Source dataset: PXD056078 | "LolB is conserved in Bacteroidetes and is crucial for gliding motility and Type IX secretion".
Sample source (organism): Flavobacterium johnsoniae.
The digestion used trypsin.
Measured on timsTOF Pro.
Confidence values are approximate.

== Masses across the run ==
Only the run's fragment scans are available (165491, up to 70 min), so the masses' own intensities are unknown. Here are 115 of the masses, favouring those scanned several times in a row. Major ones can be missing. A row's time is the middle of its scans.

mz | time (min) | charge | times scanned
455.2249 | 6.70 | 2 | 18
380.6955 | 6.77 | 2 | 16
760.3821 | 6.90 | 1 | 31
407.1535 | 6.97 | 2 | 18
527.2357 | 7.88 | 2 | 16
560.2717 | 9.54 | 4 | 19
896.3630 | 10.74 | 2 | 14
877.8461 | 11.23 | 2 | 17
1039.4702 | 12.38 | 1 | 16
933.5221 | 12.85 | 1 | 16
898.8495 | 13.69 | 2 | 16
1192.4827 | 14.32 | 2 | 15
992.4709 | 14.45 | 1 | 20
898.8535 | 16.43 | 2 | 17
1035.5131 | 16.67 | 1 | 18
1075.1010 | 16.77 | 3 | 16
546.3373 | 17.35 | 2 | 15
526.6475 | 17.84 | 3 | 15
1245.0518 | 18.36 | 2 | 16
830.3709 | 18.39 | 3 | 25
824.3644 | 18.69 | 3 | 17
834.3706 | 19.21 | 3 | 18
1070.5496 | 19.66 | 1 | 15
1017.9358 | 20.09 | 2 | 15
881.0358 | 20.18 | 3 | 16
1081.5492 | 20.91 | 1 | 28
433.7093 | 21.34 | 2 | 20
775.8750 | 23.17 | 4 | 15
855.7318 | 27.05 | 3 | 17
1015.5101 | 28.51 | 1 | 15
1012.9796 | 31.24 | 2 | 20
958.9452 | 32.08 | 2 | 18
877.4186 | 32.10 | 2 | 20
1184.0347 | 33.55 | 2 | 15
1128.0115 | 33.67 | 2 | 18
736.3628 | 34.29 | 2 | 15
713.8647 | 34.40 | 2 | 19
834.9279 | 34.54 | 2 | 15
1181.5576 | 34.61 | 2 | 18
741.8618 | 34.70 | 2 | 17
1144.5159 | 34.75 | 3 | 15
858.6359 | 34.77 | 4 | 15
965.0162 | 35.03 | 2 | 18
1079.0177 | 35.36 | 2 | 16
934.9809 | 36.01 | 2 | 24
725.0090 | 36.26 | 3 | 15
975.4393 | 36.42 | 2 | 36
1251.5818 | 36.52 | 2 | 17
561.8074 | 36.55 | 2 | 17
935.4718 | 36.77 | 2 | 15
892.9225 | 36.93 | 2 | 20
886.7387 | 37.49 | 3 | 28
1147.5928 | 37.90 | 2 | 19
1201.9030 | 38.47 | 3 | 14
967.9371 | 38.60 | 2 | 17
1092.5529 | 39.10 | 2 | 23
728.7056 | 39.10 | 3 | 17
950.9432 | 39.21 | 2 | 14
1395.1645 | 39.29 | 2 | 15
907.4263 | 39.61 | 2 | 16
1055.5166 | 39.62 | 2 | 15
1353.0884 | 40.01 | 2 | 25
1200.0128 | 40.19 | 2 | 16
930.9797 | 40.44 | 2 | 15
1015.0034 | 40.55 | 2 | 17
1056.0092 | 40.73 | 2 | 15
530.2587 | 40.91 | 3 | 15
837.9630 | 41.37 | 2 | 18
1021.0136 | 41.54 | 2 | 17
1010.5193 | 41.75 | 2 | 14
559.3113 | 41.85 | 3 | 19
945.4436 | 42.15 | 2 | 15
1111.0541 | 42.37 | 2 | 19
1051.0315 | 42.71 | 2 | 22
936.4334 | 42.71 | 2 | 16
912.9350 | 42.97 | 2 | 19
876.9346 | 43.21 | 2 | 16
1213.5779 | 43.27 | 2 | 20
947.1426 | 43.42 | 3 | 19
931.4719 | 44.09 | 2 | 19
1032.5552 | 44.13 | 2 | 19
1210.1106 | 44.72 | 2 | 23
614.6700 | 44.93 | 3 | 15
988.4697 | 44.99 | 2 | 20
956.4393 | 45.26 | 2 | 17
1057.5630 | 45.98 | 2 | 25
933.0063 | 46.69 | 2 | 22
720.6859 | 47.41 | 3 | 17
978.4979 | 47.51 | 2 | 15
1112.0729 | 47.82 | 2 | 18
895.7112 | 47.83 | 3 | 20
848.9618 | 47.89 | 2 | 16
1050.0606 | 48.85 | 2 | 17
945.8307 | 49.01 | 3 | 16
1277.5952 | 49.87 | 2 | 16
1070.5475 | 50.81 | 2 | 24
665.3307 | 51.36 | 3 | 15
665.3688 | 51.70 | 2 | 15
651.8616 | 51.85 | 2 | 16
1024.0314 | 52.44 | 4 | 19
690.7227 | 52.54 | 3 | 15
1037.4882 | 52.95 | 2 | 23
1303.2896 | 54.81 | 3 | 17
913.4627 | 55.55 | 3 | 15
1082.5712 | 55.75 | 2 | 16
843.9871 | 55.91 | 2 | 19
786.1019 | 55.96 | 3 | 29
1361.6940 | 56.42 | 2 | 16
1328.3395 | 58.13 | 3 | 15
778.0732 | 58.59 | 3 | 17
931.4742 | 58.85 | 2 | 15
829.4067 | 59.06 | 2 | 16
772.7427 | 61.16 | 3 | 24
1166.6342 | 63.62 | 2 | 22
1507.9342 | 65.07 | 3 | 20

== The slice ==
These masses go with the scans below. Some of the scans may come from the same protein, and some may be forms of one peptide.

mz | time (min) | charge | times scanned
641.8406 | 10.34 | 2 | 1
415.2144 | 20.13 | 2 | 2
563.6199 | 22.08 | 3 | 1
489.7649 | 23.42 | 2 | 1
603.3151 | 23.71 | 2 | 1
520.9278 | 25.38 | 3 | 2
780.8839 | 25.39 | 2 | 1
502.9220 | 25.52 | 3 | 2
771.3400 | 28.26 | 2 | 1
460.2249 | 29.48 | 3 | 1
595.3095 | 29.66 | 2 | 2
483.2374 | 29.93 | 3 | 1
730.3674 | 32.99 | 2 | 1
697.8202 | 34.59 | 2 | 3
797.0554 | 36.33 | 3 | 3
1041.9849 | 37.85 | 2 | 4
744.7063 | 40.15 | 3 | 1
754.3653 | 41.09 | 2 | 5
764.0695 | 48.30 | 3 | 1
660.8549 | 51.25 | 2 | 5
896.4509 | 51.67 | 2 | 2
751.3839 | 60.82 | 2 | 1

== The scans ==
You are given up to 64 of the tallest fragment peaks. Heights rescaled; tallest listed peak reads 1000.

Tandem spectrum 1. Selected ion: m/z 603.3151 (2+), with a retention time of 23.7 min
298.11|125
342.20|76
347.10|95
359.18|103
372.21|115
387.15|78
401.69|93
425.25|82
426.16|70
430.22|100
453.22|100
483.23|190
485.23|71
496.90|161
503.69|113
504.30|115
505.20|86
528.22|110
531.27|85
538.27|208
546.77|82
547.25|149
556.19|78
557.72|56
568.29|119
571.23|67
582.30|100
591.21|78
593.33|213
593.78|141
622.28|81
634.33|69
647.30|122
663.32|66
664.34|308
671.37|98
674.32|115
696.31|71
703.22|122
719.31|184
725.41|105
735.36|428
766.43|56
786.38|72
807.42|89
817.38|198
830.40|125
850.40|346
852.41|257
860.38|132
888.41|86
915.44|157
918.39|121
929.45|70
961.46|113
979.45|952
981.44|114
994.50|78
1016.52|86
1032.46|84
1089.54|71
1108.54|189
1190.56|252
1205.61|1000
Hits:
1. LIEDAQM(ox)LEK (fairly confident)
Peak labels: 1205.61: precursor+ | 979.45: y8+ | 850.40: y7+ | 664.34: y5+ | 817.38: b7+ | 915.44: y8-CH4SO+ | 372.21: y3-NH3+ | 359.18: y6-H2O++ | 546.77: y9++

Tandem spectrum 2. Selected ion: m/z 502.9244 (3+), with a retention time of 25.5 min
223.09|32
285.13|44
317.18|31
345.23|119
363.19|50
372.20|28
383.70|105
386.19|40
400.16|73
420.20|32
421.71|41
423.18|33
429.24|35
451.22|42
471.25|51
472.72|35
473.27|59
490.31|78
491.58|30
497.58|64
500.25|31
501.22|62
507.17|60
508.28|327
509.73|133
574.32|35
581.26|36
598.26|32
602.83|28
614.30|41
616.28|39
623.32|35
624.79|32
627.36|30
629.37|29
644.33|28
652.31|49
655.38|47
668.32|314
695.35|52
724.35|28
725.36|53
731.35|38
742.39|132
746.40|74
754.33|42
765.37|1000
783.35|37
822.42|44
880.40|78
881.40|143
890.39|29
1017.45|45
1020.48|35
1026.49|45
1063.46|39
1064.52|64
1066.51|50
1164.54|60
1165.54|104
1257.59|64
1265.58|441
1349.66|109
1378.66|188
Hits:
1. KITFHDPC(cam)YLGR (confident)
Peak labels: 765.37: y6+ | 1265.58: y10+ | 508.28: y4+ | 668.32: y5+ | 1378.66: y11+ | 742.39: b6+ | 345.23: y3+ | 490.31: b4+ | 880.40: y7+ | 400.16: int FHD | 1257.59: b10-H2O+ | 1164.54: y9+ | 725.36: b6-NH3+ | 363.19: b6-NH3++ | 1017.45: y8+ | 822.42: b7-NH3+ | 627.36: b5+

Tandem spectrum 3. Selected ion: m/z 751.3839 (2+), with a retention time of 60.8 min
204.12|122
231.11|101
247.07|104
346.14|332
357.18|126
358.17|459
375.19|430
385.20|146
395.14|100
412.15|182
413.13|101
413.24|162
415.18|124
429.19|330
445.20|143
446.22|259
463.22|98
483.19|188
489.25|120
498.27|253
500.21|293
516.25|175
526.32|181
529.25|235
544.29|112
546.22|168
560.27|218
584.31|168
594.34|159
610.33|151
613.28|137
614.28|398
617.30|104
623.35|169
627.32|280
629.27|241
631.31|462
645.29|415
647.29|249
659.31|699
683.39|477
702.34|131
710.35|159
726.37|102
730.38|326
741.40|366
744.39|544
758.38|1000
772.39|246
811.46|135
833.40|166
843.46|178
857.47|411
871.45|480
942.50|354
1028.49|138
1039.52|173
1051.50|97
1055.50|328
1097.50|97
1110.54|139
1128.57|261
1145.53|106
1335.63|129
Hits:
1. VMDVAELIANAQDL (confident)
Peak labels: 758.38: b7+ | 744.39: y7+ | 871.45: b8+ | 631.31: y6+ | 375.19: y3+ | 645.29: b6+ | 857.47: y8+ | 614.28: y6-NH3+ | 942.50: b9+ | 346.14: b3+ | 730.38: a7+ | 446.22: y4+ | 560.27: y5+ | 843.46: a8+ | 516.25: b5+ | 1039.52: b10-NH3+ | 413.24: int VAEL | 445.20: b4+ | 1110.54: b11-NH3+ | 357.18: y3-H2O+ | 415.18: int DVAE | 617.30: a6+ | 726.37: y7-H2O+

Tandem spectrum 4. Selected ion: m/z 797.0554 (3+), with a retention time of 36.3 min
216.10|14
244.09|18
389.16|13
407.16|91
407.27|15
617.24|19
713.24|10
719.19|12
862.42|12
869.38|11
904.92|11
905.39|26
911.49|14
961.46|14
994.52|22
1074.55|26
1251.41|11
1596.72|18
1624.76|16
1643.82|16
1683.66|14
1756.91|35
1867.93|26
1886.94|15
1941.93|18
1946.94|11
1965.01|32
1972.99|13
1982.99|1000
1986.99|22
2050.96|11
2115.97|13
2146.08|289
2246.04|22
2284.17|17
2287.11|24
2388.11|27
Hits:
1. NEYPELGGNYEVIHHTEFLK (fairly confident)
Peak labels: 1982.99: y17+ | 2146.08: y18+ | 407.16: b3+ | 1756.91: y15+ | 1965.01: y17-H2O+ | 1867.93: y16-H2O+ | 244.09: b2+ | 1643.82: y14+ | 407.27: y3+ | 216.10: a2+

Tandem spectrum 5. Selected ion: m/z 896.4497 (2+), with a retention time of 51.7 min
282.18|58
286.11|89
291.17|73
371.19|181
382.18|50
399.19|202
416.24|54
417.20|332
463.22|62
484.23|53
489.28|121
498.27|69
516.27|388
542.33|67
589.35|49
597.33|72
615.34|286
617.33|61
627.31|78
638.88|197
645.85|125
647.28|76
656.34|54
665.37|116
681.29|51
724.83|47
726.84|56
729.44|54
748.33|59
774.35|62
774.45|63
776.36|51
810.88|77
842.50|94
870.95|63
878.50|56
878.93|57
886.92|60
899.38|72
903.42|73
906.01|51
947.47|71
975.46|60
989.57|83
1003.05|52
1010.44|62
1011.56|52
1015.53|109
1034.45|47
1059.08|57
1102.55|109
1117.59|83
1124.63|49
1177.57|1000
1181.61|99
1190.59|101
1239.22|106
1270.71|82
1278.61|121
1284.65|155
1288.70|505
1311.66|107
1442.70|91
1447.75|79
Hits:
1. SESLVVPTMAEMLAEGK (fairly confident)
Peak labels: 1177.57: y11+ | 516.27: b5+ | 417.20: b4+ | 615.34: b6+ | 399.19: b4-H2O+ | 371.19: int LAEG | 1015.53: b10+ | 597.33: b6-H2O+ | 498.27: b5-H2O+

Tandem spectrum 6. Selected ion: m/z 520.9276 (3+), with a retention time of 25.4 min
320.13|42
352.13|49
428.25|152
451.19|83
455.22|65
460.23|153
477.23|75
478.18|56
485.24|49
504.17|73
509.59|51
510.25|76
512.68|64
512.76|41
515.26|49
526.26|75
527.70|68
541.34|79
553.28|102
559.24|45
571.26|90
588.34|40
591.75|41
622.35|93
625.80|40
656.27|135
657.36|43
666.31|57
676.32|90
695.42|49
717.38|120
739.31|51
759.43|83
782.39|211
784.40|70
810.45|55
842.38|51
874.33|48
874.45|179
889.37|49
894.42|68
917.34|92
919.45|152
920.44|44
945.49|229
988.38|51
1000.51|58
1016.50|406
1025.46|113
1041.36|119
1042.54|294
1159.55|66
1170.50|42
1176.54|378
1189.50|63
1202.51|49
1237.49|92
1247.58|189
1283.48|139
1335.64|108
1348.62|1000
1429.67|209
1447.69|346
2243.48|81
Hits:
1. IVTAC(cam)PHC(cam)FNTLK (confident)
Peak labels: 1348.62: y11+ | 1016.50: y8+ | 1176.54: y9+ | 1447.69: y12+ | 782.39: y6+ | 1429.67: y12-H2O+ | 1247.58: y10+ | 460.23: y7++ | 919.45: y7+ | 622.35: y5+ | 515.26: precursor-NH3+++

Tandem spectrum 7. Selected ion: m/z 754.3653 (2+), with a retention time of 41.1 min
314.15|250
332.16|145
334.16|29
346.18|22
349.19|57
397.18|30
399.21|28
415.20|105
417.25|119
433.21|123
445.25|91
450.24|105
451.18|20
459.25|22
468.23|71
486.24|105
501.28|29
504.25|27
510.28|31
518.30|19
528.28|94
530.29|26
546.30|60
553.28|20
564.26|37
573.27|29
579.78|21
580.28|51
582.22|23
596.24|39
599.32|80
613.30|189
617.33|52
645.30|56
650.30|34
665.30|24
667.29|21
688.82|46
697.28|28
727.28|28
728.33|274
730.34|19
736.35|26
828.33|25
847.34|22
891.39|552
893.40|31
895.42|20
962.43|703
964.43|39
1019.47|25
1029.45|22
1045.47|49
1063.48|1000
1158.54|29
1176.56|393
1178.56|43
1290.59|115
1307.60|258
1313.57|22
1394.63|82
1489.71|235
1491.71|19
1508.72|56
Hits:
1. ISMLTAYDYTMAK (confident)
Peak labels: 1063.48: y9+ | 962.43: y8+ | 891.39: y7+ | 1176.56: y10+ | 728.33: y6+ | 1307.60: y11+ | 314.15: b3-H2O+ | 613.30: y5+ | 332.16: b3+ | 433.21: y4-NH3+ | 1290.59: b11+ | 450.24: y4+ | 528.28: b5-H2O+ | 445.25: b4+ | 1394.63: y12+ | 599.32: b6-H2O+ | 546.30: b5+ | 349.19: y3+ | 645.30: y11-H2O++ | 617.33: b6+ | 1045.47: y9-H2O+ | 688.82: y12-H2O++ | 1158.54: y10-H2O+ | 346.18: int MLT | 579.78: y10-H2O++ | 895.42: b8+ | 451.18: int TAYD | 518.30: a5+

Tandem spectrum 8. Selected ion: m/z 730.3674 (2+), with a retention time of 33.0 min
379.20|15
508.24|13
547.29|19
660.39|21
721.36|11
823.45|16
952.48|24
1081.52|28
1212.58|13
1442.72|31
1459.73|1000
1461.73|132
Hits:
1. RYLNLYEEMTK (fairly confident)
Peak labels: 1459.73: precursor+ | 1081.52: b8+ | 952.48: b7+ | 660.39: b5+ | 547.29: b4+ | 823.45: b6+ | 379.20: y3+ | 1212.58: b9+ | 508.24: y4+ | 721.36: precursor-H2O++

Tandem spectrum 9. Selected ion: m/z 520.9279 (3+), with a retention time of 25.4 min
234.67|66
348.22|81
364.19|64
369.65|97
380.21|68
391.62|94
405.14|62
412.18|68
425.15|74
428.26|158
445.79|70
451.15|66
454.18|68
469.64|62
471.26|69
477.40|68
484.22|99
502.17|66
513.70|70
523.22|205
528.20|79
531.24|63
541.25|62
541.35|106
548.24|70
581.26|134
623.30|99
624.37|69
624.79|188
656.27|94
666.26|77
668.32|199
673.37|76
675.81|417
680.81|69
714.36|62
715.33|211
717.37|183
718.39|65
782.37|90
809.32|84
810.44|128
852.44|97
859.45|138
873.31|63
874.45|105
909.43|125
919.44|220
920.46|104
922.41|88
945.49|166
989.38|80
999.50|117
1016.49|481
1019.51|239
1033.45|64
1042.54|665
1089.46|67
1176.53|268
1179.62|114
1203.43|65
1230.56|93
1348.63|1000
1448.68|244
Same precursor as scan 6 and at about the same time. The peaks in common include that scan's y7+, y8+, y9+ and y11+.
Hits:
1. IVTAC(cam)PHC(cam)FNTLK (fairly confident)
Peak labels: 1348.63: y11+ | 1016.49: y8+ | 1176.53: y9+ | 919.44: y7+ | 782.37: y6+

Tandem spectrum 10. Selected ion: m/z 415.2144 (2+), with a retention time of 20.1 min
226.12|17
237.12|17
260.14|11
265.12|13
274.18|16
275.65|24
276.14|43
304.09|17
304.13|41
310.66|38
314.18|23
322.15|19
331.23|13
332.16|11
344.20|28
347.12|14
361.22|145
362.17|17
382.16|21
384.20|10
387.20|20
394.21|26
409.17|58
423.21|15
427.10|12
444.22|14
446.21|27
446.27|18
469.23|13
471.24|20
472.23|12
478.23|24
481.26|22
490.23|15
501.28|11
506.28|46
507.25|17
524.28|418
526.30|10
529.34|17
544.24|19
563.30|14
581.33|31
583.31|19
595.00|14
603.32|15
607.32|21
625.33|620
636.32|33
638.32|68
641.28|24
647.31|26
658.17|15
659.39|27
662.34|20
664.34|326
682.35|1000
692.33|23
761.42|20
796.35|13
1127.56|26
Hits:
1. FGTYSVR (confident)
Peak labels: 682.35: y6+ | 625.33: y5+ | 524.28: y4+ | 664.34: y6-H2O+ | 361.22: y3+ | 409.17: int GTYS | 506.28: y4-H2O+ | 344.20: y3-NH3+ | 607.32: y5-H2O+ | 507.25: y4-NH3+ | 237.12: int TY-CO | 265.12: int TY

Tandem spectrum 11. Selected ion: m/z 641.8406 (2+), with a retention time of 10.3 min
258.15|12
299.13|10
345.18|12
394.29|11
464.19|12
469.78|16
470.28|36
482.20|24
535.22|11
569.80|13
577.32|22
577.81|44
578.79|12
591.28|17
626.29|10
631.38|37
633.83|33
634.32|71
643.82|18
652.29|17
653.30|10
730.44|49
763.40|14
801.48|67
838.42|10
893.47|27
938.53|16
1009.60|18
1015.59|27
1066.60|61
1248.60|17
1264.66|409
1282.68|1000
Hits:
1. ESGAHAVKLEGGK (confident)
Peak labels: 1282.68: precursor+ | 801.48: y8+ | 1066.60: y11+ | 730.44: y7+ | 631.38: y6+ | 893.47: b9+ | 482.20: b5+ | 577.32: y12++ | 469.78: y9++ | 938.53: y9+ | 464.19: b5-H2O+ | 535.22: b6-H2O+

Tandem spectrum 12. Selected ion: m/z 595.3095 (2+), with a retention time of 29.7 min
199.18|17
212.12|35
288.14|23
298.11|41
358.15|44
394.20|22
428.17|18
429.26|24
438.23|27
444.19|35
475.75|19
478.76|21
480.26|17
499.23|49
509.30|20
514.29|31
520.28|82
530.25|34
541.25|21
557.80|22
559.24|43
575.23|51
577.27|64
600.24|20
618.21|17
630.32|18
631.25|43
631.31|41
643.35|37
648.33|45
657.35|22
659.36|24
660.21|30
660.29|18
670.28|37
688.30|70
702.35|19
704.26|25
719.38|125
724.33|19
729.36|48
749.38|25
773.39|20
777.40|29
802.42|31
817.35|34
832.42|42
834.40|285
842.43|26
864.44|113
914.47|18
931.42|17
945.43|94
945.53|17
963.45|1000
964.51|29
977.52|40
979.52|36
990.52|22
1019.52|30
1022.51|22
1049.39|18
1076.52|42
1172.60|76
Relative to scan 1, this peptide measures about 16.01 Da lighter. Moved by the same mass: that scan's y5+ to 648.33, y7+ to 834.40, y8+ to 963.45.
Hits:
1. LIEDAQMLEK (confident)
Peak labels: 963.45: y8+ | 834.40: y7+ | 719.38: y6+ | 945.43: y8-H2O+ | 520.28: y4+ | 648.33: y5+ | 1076.52: y9+ | 631.31: y5-NH3+ | 530.25: y9-NH3++ | 702.35: y6-NH3+ | 914.47: b8+ | 199.18: a2+

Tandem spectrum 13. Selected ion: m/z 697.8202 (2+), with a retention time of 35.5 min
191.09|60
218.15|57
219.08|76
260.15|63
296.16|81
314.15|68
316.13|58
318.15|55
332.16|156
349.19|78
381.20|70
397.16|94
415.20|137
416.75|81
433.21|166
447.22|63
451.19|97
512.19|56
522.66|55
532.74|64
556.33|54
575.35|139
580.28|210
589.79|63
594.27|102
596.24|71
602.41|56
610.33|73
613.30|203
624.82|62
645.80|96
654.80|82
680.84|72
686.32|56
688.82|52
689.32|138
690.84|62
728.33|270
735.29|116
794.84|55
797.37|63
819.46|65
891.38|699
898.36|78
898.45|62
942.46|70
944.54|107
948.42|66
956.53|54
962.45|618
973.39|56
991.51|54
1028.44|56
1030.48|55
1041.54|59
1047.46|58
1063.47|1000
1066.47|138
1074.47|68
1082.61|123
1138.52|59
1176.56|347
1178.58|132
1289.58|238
Against scan 7, this peptide measures about 113.09 Da lighter. Shared peaks include that scan's y3+, y5+, y6+, y7+, y9+ and y10+. Shifted by that mass: scan 7's b3+ to 219.08 (b2+ here), b4+ to 332.16 (b3+ here), b5+ to 433.21 (b4+ here).
Hits:
1. SMLTAYDYTMAK (confident)
Peak labels: 1063.47: y9+ | 891.38: y7+ | 1176.56: y10+ | 728.33: y6+ | 1289.58: y11-H2O+ | 580.28: y10-NH3++ | 613.30: y5+ | 433.21: b4+ | 332.16: b3+ | 689.32: precursor-NH3++ | 415.20: b4-H2O+ | 645.80: y11-NH3++ | 349.19: y3+ | 219.08: b2+ | 314.15: b3-H2O+ | 191.09: a2+ | 218.15: y2+ | 1028.44: b9-H2O+ | 688.82: precursor-H2O++

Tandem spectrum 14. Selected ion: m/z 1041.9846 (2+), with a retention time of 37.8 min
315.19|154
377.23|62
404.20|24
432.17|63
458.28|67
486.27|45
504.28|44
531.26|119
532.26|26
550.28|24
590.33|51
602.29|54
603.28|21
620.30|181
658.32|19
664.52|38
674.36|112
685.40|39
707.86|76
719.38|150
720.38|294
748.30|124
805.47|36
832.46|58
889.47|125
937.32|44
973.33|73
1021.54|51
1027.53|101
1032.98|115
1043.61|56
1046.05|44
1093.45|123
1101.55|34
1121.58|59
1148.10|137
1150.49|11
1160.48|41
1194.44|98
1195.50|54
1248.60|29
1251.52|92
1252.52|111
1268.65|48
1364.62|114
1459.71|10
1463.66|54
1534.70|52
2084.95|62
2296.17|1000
Hits:
1. TNVSFAVLGTEESC(cam)TGDPAK (fairly confident)
Peak labels: 620.30: b6+ | 719.38: b7+ | 889.47: b9+ | 1093.45: y10+ | 531.26: b5-H2O+ | 1032.98: precursor-H2O++ | 1364.62: y13+ | 1252.52: y12+ isotope | 1251.52: y12+ | 832.46: b8+ | 1463.66: y14+ | 602.29: b6-H2O+ | 1534.70: y15+ | 1101.55: b11-H2O+ | 1248.60: b12+ | 603.28: b6-NH3+

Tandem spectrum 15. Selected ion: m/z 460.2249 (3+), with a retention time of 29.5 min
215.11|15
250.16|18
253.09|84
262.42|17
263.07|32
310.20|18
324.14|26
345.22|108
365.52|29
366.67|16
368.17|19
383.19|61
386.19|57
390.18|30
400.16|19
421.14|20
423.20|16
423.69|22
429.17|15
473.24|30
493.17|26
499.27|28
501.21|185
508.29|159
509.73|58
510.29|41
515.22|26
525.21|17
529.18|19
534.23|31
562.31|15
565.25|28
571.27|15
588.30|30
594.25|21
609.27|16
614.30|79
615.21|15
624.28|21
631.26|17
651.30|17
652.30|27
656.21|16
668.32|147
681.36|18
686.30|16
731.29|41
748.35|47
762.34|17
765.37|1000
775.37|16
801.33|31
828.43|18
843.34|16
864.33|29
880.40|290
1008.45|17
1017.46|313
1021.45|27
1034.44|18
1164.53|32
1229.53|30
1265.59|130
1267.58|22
Compared with scan 2, this peptide measures about 128.10 Da lighter. Recurring here: that scan's y3+, y4+, y5+, y6+, y7+, y8+, y9+ and y10+. Shifted by that mass: scan 2's b5+ to 499.27 (b4+ here), b6+ to 614.30 (b5+ here).
Hits:
1. ITFHDPC(cam)YLGR (confident)
Peak labels: 765.37: y6+ | 1017.46: y8+ | 880.40: y7+ | 501.21: int TFHD | 508.29: y4+ | 668.32: y5+ | 1265.59: y10+ | 345.22: y3+ | 253.09: int HD | 614.30: b5+ | 383.19: y6++ | 386.19: int TFH | 748.35: y6-NH3+ | 1164.53: y9+ | 499.27: b4+ | 565.25: b9-H2O++ | 624.28: y10-H2O++ | 368.17: int TFH-H2O | 1034.44: b8+ | 651.30: y5-NH3+

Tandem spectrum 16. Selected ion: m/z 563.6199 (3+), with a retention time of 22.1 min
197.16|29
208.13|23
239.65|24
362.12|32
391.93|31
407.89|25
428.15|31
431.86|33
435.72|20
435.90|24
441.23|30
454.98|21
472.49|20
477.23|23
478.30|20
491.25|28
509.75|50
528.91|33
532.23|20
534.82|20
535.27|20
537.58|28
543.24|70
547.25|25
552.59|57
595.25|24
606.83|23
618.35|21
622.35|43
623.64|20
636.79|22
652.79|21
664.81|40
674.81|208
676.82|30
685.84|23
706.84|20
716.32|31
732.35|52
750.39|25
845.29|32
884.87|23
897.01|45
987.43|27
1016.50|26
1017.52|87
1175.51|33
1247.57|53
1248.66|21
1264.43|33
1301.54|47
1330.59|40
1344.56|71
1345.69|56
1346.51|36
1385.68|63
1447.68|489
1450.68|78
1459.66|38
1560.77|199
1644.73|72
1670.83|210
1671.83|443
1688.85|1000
Against scan 6, the neutral mass is about 128.08 Da heavier. Shared peaks include that scan's y5+, y8+, y10+ and y12+.
Hits:
1. KIVTAC(cam)PHC(cam)FNTLK (fairly confident)
Peak labels: 1688.85: precursor+ | 1447.68: y12+ | 674.81: y11++ | 1560.77: y13+ | 1247.57: y10+ | 622.35: y5+ | 1330.59: y11-H2O+ | 664.81: b11++ | 1016.50: y8+ | 706.84: b12-NH3++

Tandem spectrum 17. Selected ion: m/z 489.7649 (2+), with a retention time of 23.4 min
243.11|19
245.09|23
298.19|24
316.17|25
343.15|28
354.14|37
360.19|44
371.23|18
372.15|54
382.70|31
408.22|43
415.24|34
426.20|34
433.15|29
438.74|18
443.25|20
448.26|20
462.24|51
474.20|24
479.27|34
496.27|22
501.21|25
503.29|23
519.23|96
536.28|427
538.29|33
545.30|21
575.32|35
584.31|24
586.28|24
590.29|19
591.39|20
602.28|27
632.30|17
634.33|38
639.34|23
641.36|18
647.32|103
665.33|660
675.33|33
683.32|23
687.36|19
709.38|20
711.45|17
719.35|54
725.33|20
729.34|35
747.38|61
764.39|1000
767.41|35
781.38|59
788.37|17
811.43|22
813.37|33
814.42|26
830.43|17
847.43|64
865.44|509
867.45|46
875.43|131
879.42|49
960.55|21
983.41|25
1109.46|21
Hits:
1. LTVEGGQFK (confident)
Peak labels: 764.39: y7+ | 665.33: y6+ | 865.44: y8+ | 536.28: y5+ | 647.32: y6-H2O+ | 847.43: y8-H2O+ | 747.38: y7-NH3+ | 372.15: int EGGQ | 462.24: y4-NH3+ | 479.27: y4+ | 382.70: y7++ | 814.42: b8-H2O+ | 443.25: b4+ | 243.11: int GGQ

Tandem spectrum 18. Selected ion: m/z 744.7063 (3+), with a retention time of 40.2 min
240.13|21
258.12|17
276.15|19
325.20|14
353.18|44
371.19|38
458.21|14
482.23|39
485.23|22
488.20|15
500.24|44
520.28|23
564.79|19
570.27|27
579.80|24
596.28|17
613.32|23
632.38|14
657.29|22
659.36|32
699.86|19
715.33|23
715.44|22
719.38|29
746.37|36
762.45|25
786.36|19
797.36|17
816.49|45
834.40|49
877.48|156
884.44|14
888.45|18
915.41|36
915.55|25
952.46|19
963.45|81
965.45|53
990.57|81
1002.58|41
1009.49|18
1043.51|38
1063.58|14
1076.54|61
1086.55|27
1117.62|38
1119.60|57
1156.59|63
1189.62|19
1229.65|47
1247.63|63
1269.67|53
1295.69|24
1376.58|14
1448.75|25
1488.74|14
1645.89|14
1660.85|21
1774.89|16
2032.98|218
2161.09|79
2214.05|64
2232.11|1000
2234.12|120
Compared with scan 12, the neutral mass is about 1042.49 Da heavier. Shared peaks include that scan's y4+, y6+, y7+, y8+ and y9+.
Hits:
1. AKEEQEAEKLIEDAQMLEK (confident)
Peak labels: 2232.11: precursor+ | 2032.98: y17+ | 963.45: y8+ | 2161.09: y18+ | 1156.59: b10+ | 1076.54: y9+ | 1269.67: b11+ | 834.40: y7+ | 482.23: y8++ | 1043.51: b9+ | 915.41: b8+ | 659.36: y11++ | 719.38: y6+ | 715.33: b6+ | 520.28: y4+ | 952.46: y16++ | 786.36: b7+ | 1189.62: y10+ | 699.86: b12++ | 1774.89: y15+ | 458.21: b8++
Apparently also in the isolation window: ELQEINGVQFLAK, 2+, precursor 744.91. Ions: 371.19: b3+ | 500.24: b4+ | 613.32: b5+ | 762.45: y7+

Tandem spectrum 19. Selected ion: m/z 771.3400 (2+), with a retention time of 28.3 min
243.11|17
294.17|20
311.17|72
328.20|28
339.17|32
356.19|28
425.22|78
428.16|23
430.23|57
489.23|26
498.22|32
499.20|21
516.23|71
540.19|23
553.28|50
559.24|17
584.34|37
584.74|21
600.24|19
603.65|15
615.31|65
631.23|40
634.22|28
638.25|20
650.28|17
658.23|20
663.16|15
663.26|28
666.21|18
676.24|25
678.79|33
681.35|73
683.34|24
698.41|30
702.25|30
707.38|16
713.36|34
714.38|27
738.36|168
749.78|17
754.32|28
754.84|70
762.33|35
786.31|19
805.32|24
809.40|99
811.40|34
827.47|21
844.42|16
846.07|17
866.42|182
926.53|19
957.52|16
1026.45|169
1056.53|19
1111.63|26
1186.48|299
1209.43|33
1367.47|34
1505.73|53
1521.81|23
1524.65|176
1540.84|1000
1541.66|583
Hits:
1. ANGLC(cam)C(cam)GAGGAQMFK (confident)
Peak labels: 1541.66: precursor+ | 1186.48: y11+ | 866.42: y9+ | 1026.45: y10+ | 738.36: y7+ | 809.40: y8+ | 425.22: y3+ | 516.23: b5+ | 553.28: y4+ | 762.33: precursor-H2O++ | 678.79: y13++ | 498.22: b5-H2O+ | 339.17: b4-NH3+ | 356.19: b4+ | 328.20: a4+ | 499.20: b5-NH3+ | 786.31: b8-H2O+ | 243.11: b3+ | 650.28: y12++

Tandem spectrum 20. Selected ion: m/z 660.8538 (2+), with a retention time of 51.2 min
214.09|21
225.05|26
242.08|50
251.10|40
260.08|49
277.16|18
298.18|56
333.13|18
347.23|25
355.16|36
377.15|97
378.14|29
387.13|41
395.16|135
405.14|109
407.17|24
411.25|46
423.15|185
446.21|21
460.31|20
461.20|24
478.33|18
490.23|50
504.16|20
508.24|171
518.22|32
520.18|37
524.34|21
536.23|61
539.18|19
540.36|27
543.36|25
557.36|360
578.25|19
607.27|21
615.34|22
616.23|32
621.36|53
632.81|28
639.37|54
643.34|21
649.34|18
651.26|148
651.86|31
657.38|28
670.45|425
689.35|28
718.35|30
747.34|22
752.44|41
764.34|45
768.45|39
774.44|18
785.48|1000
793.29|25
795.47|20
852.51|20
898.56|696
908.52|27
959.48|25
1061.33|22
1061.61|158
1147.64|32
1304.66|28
Hits: no reliable match

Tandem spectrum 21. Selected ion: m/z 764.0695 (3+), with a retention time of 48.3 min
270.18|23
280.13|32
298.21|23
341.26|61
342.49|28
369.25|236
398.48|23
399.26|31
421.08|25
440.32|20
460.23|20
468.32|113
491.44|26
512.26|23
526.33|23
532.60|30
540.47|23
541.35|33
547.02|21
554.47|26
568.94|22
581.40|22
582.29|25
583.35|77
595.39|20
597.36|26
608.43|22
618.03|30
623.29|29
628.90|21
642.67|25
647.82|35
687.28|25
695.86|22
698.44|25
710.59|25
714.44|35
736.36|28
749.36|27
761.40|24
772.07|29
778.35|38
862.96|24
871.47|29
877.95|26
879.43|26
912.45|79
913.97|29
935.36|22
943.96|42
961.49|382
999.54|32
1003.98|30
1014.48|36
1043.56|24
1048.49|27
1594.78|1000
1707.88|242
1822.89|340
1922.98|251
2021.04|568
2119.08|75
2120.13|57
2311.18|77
Hits:
1. GLVVVDLPFGSYQSDPKEALR (fairly confident)
Peak labels: 1594.78: y14+ | 2021.04: y18+ | 961.49: y17++ | 1822.89: y16+ | 1707.88: y15+ | 369.25: b4+ | 468.32: b5+ | 583.35: b6+ | 341.26: a4+ | 2120.13: y19+ | 749.36: y13++ | 1043.56: y9+ | 270.18: b3+ | 298.21: int VVV

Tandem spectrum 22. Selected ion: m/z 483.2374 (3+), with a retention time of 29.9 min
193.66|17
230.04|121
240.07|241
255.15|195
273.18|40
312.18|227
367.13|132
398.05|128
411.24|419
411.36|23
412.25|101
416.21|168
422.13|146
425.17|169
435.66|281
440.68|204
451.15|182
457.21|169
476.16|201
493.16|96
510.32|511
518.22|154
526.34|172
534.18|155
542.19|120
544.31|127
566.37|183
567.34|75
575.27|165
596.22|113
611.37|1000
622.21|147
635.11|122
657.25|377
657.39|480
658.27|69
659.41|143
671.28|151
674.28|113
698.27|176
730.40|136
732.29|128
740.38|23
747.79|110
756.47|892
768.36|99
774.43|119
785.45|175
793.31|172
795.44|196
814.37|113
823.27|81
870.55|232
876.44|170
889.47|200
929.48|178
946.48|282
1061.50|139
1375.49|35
Hits:
1. WLSDGDYTVVHR (confident)
Peak labels: 611.37: y5+ | 510.32: y4+ | 946.48: y8+ | 312.18: y2+ | 889.47: y7+ | 1061.50: y9+ | 774.43: y6+ | 674.28: b6+

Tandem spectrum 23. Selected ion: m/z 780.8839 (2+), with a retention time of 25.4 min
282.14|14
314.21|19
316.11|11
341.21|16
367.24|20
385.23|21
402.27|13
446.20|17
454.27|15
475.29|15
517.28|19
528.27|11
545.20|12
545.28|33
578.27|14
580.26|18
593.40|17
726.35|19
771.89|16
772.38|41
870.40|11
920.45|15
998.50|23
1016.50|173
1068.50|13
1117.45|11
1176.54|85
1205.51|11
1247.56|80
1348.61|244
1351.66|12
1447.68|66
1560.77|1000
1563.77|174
Same neutral mass as scan 6, at another charge and at about the same time. Recurring here: that scan's y8+, y9+, y10+, y11+ and y12+.
Hits:
1. IVTAC(cam)PHC(cam)FNTLK (confident)
Peak labels: 1560.77: precursor+ | 1348.61: y11+ | 1016.50: y8+ | 1176.54: y9+ | 1247.56: y10+ | 1447.68: y12+ | 772.38: precursor-NH3++ | 545.28: b5+ | 998.50: y8-H2O+ | 367.24: b4-H2O+ | 314.21: b3+ | 517.28: a5+ | 580.26: y9-NH3++ | 771.89: precursor-H2O++ | 475.29: y4+

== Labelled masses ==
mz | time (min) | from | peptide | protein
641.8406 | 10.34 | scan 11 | ESGAHAVKLEGGK | panB
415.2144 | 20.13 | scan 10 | FGTYSVR | panB
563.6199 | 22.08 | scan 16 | KIVTAC(cam)PHC(cam)FNTLK | CoB--CoM heterodisulfide reductase (A0A1J7BLU2)
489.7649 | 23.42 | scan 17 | LTVEGGQFK | CoB--CoM heterodisulfide reductase (A0A1J7BLU2)
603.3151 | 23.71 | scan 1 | LIEDAQM(ox)LEK | panB
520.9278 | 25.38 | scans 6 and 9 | IVTAC(cam)PHC(cam)FNTLK | CoB--CoM heterodisulfide reductase (A0A1J7BLU2)
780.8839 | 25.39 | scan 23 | IVTAC(cam)PHC(cam)FNTLK | CoB--CoM heterodisulfide reductase (A0A1J7BLU2)
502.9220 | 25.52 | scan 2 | KITFHDPC(cam)YLGR | CoB--CoM heterodisulfide reductase (A0A1J7BLU2)
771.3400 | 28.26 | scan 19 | ANGLC(cam)C(cam)GAGGAQMFK | CoB--CoM heterodisulfide reductase (A0A1J7BLU2)
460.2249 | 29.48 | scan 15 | ITFHDPC(cam)YLGR | CoB--CoM heterodisulfide reductase (A0A1J7BLU2)
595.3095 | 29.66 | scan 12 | LIEDAQMLEK | panB
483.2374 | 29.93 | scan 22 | WLSDGDYTVVHR | GCN5-related N-acetyltransferase (A5FA95)
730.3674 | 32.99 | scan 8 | RYLNLYEEMTK | panB
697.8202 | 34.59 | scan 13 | SMLTAYDYTMAK | panB
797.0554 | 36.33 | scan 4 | NEYPELGGNYEVIHHTEFLK | CoB--CoM heterodisulfide reductase (A0A1J7BLU2)
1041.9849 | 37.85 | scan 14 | TNVSFAVLGTEESC(cam)TGDPAK | CoB--CoM heterodisulfide reductase (A0A1J7BLU2)
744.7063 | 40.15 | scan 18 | AKEEQEAEKLIEDAQMLEK | panB
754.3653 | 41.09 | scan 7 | ISMLTAYDYTMAK | panB
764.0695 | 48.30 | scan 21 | GLVVVDLPFGSYQSDPKEALR | panB
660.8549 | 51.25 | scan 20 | not assigned | -
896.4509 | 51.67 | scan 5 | SESLVVPTMAEMLAEGK | CoB--CoM heterodisulfide reductase (A0A1J7BLU2)
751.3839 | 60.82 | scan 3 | VMDVAELIANAQDL | CoB--CoM heterodisulfide reductase (A0A1J7BLU2)

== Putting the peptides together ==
- Scans 1, 7, 8, 10, 11, 12, 13, 18 and 21: 8 peptides of 3-methyl-2-oxobutanoate hydroxymethyltransferase (panB, A5FAQ5). These scans cover residues 26-38, 86-106, 114-126, 156-181 and 241-251 of its 272 residues.
- Scans 2, 3, 4, 5, 6, 9, 14, 15, 16, 17, 19 and 23: 10 peptides of CoB--CoM heterodisulfide reductase (BKM63_22095, A0A1J7BLU2). These scans cover residues 2-18, 50-69, 95-128, 136-144, 147-158, 185-199 and 250-263 of its 263 residues.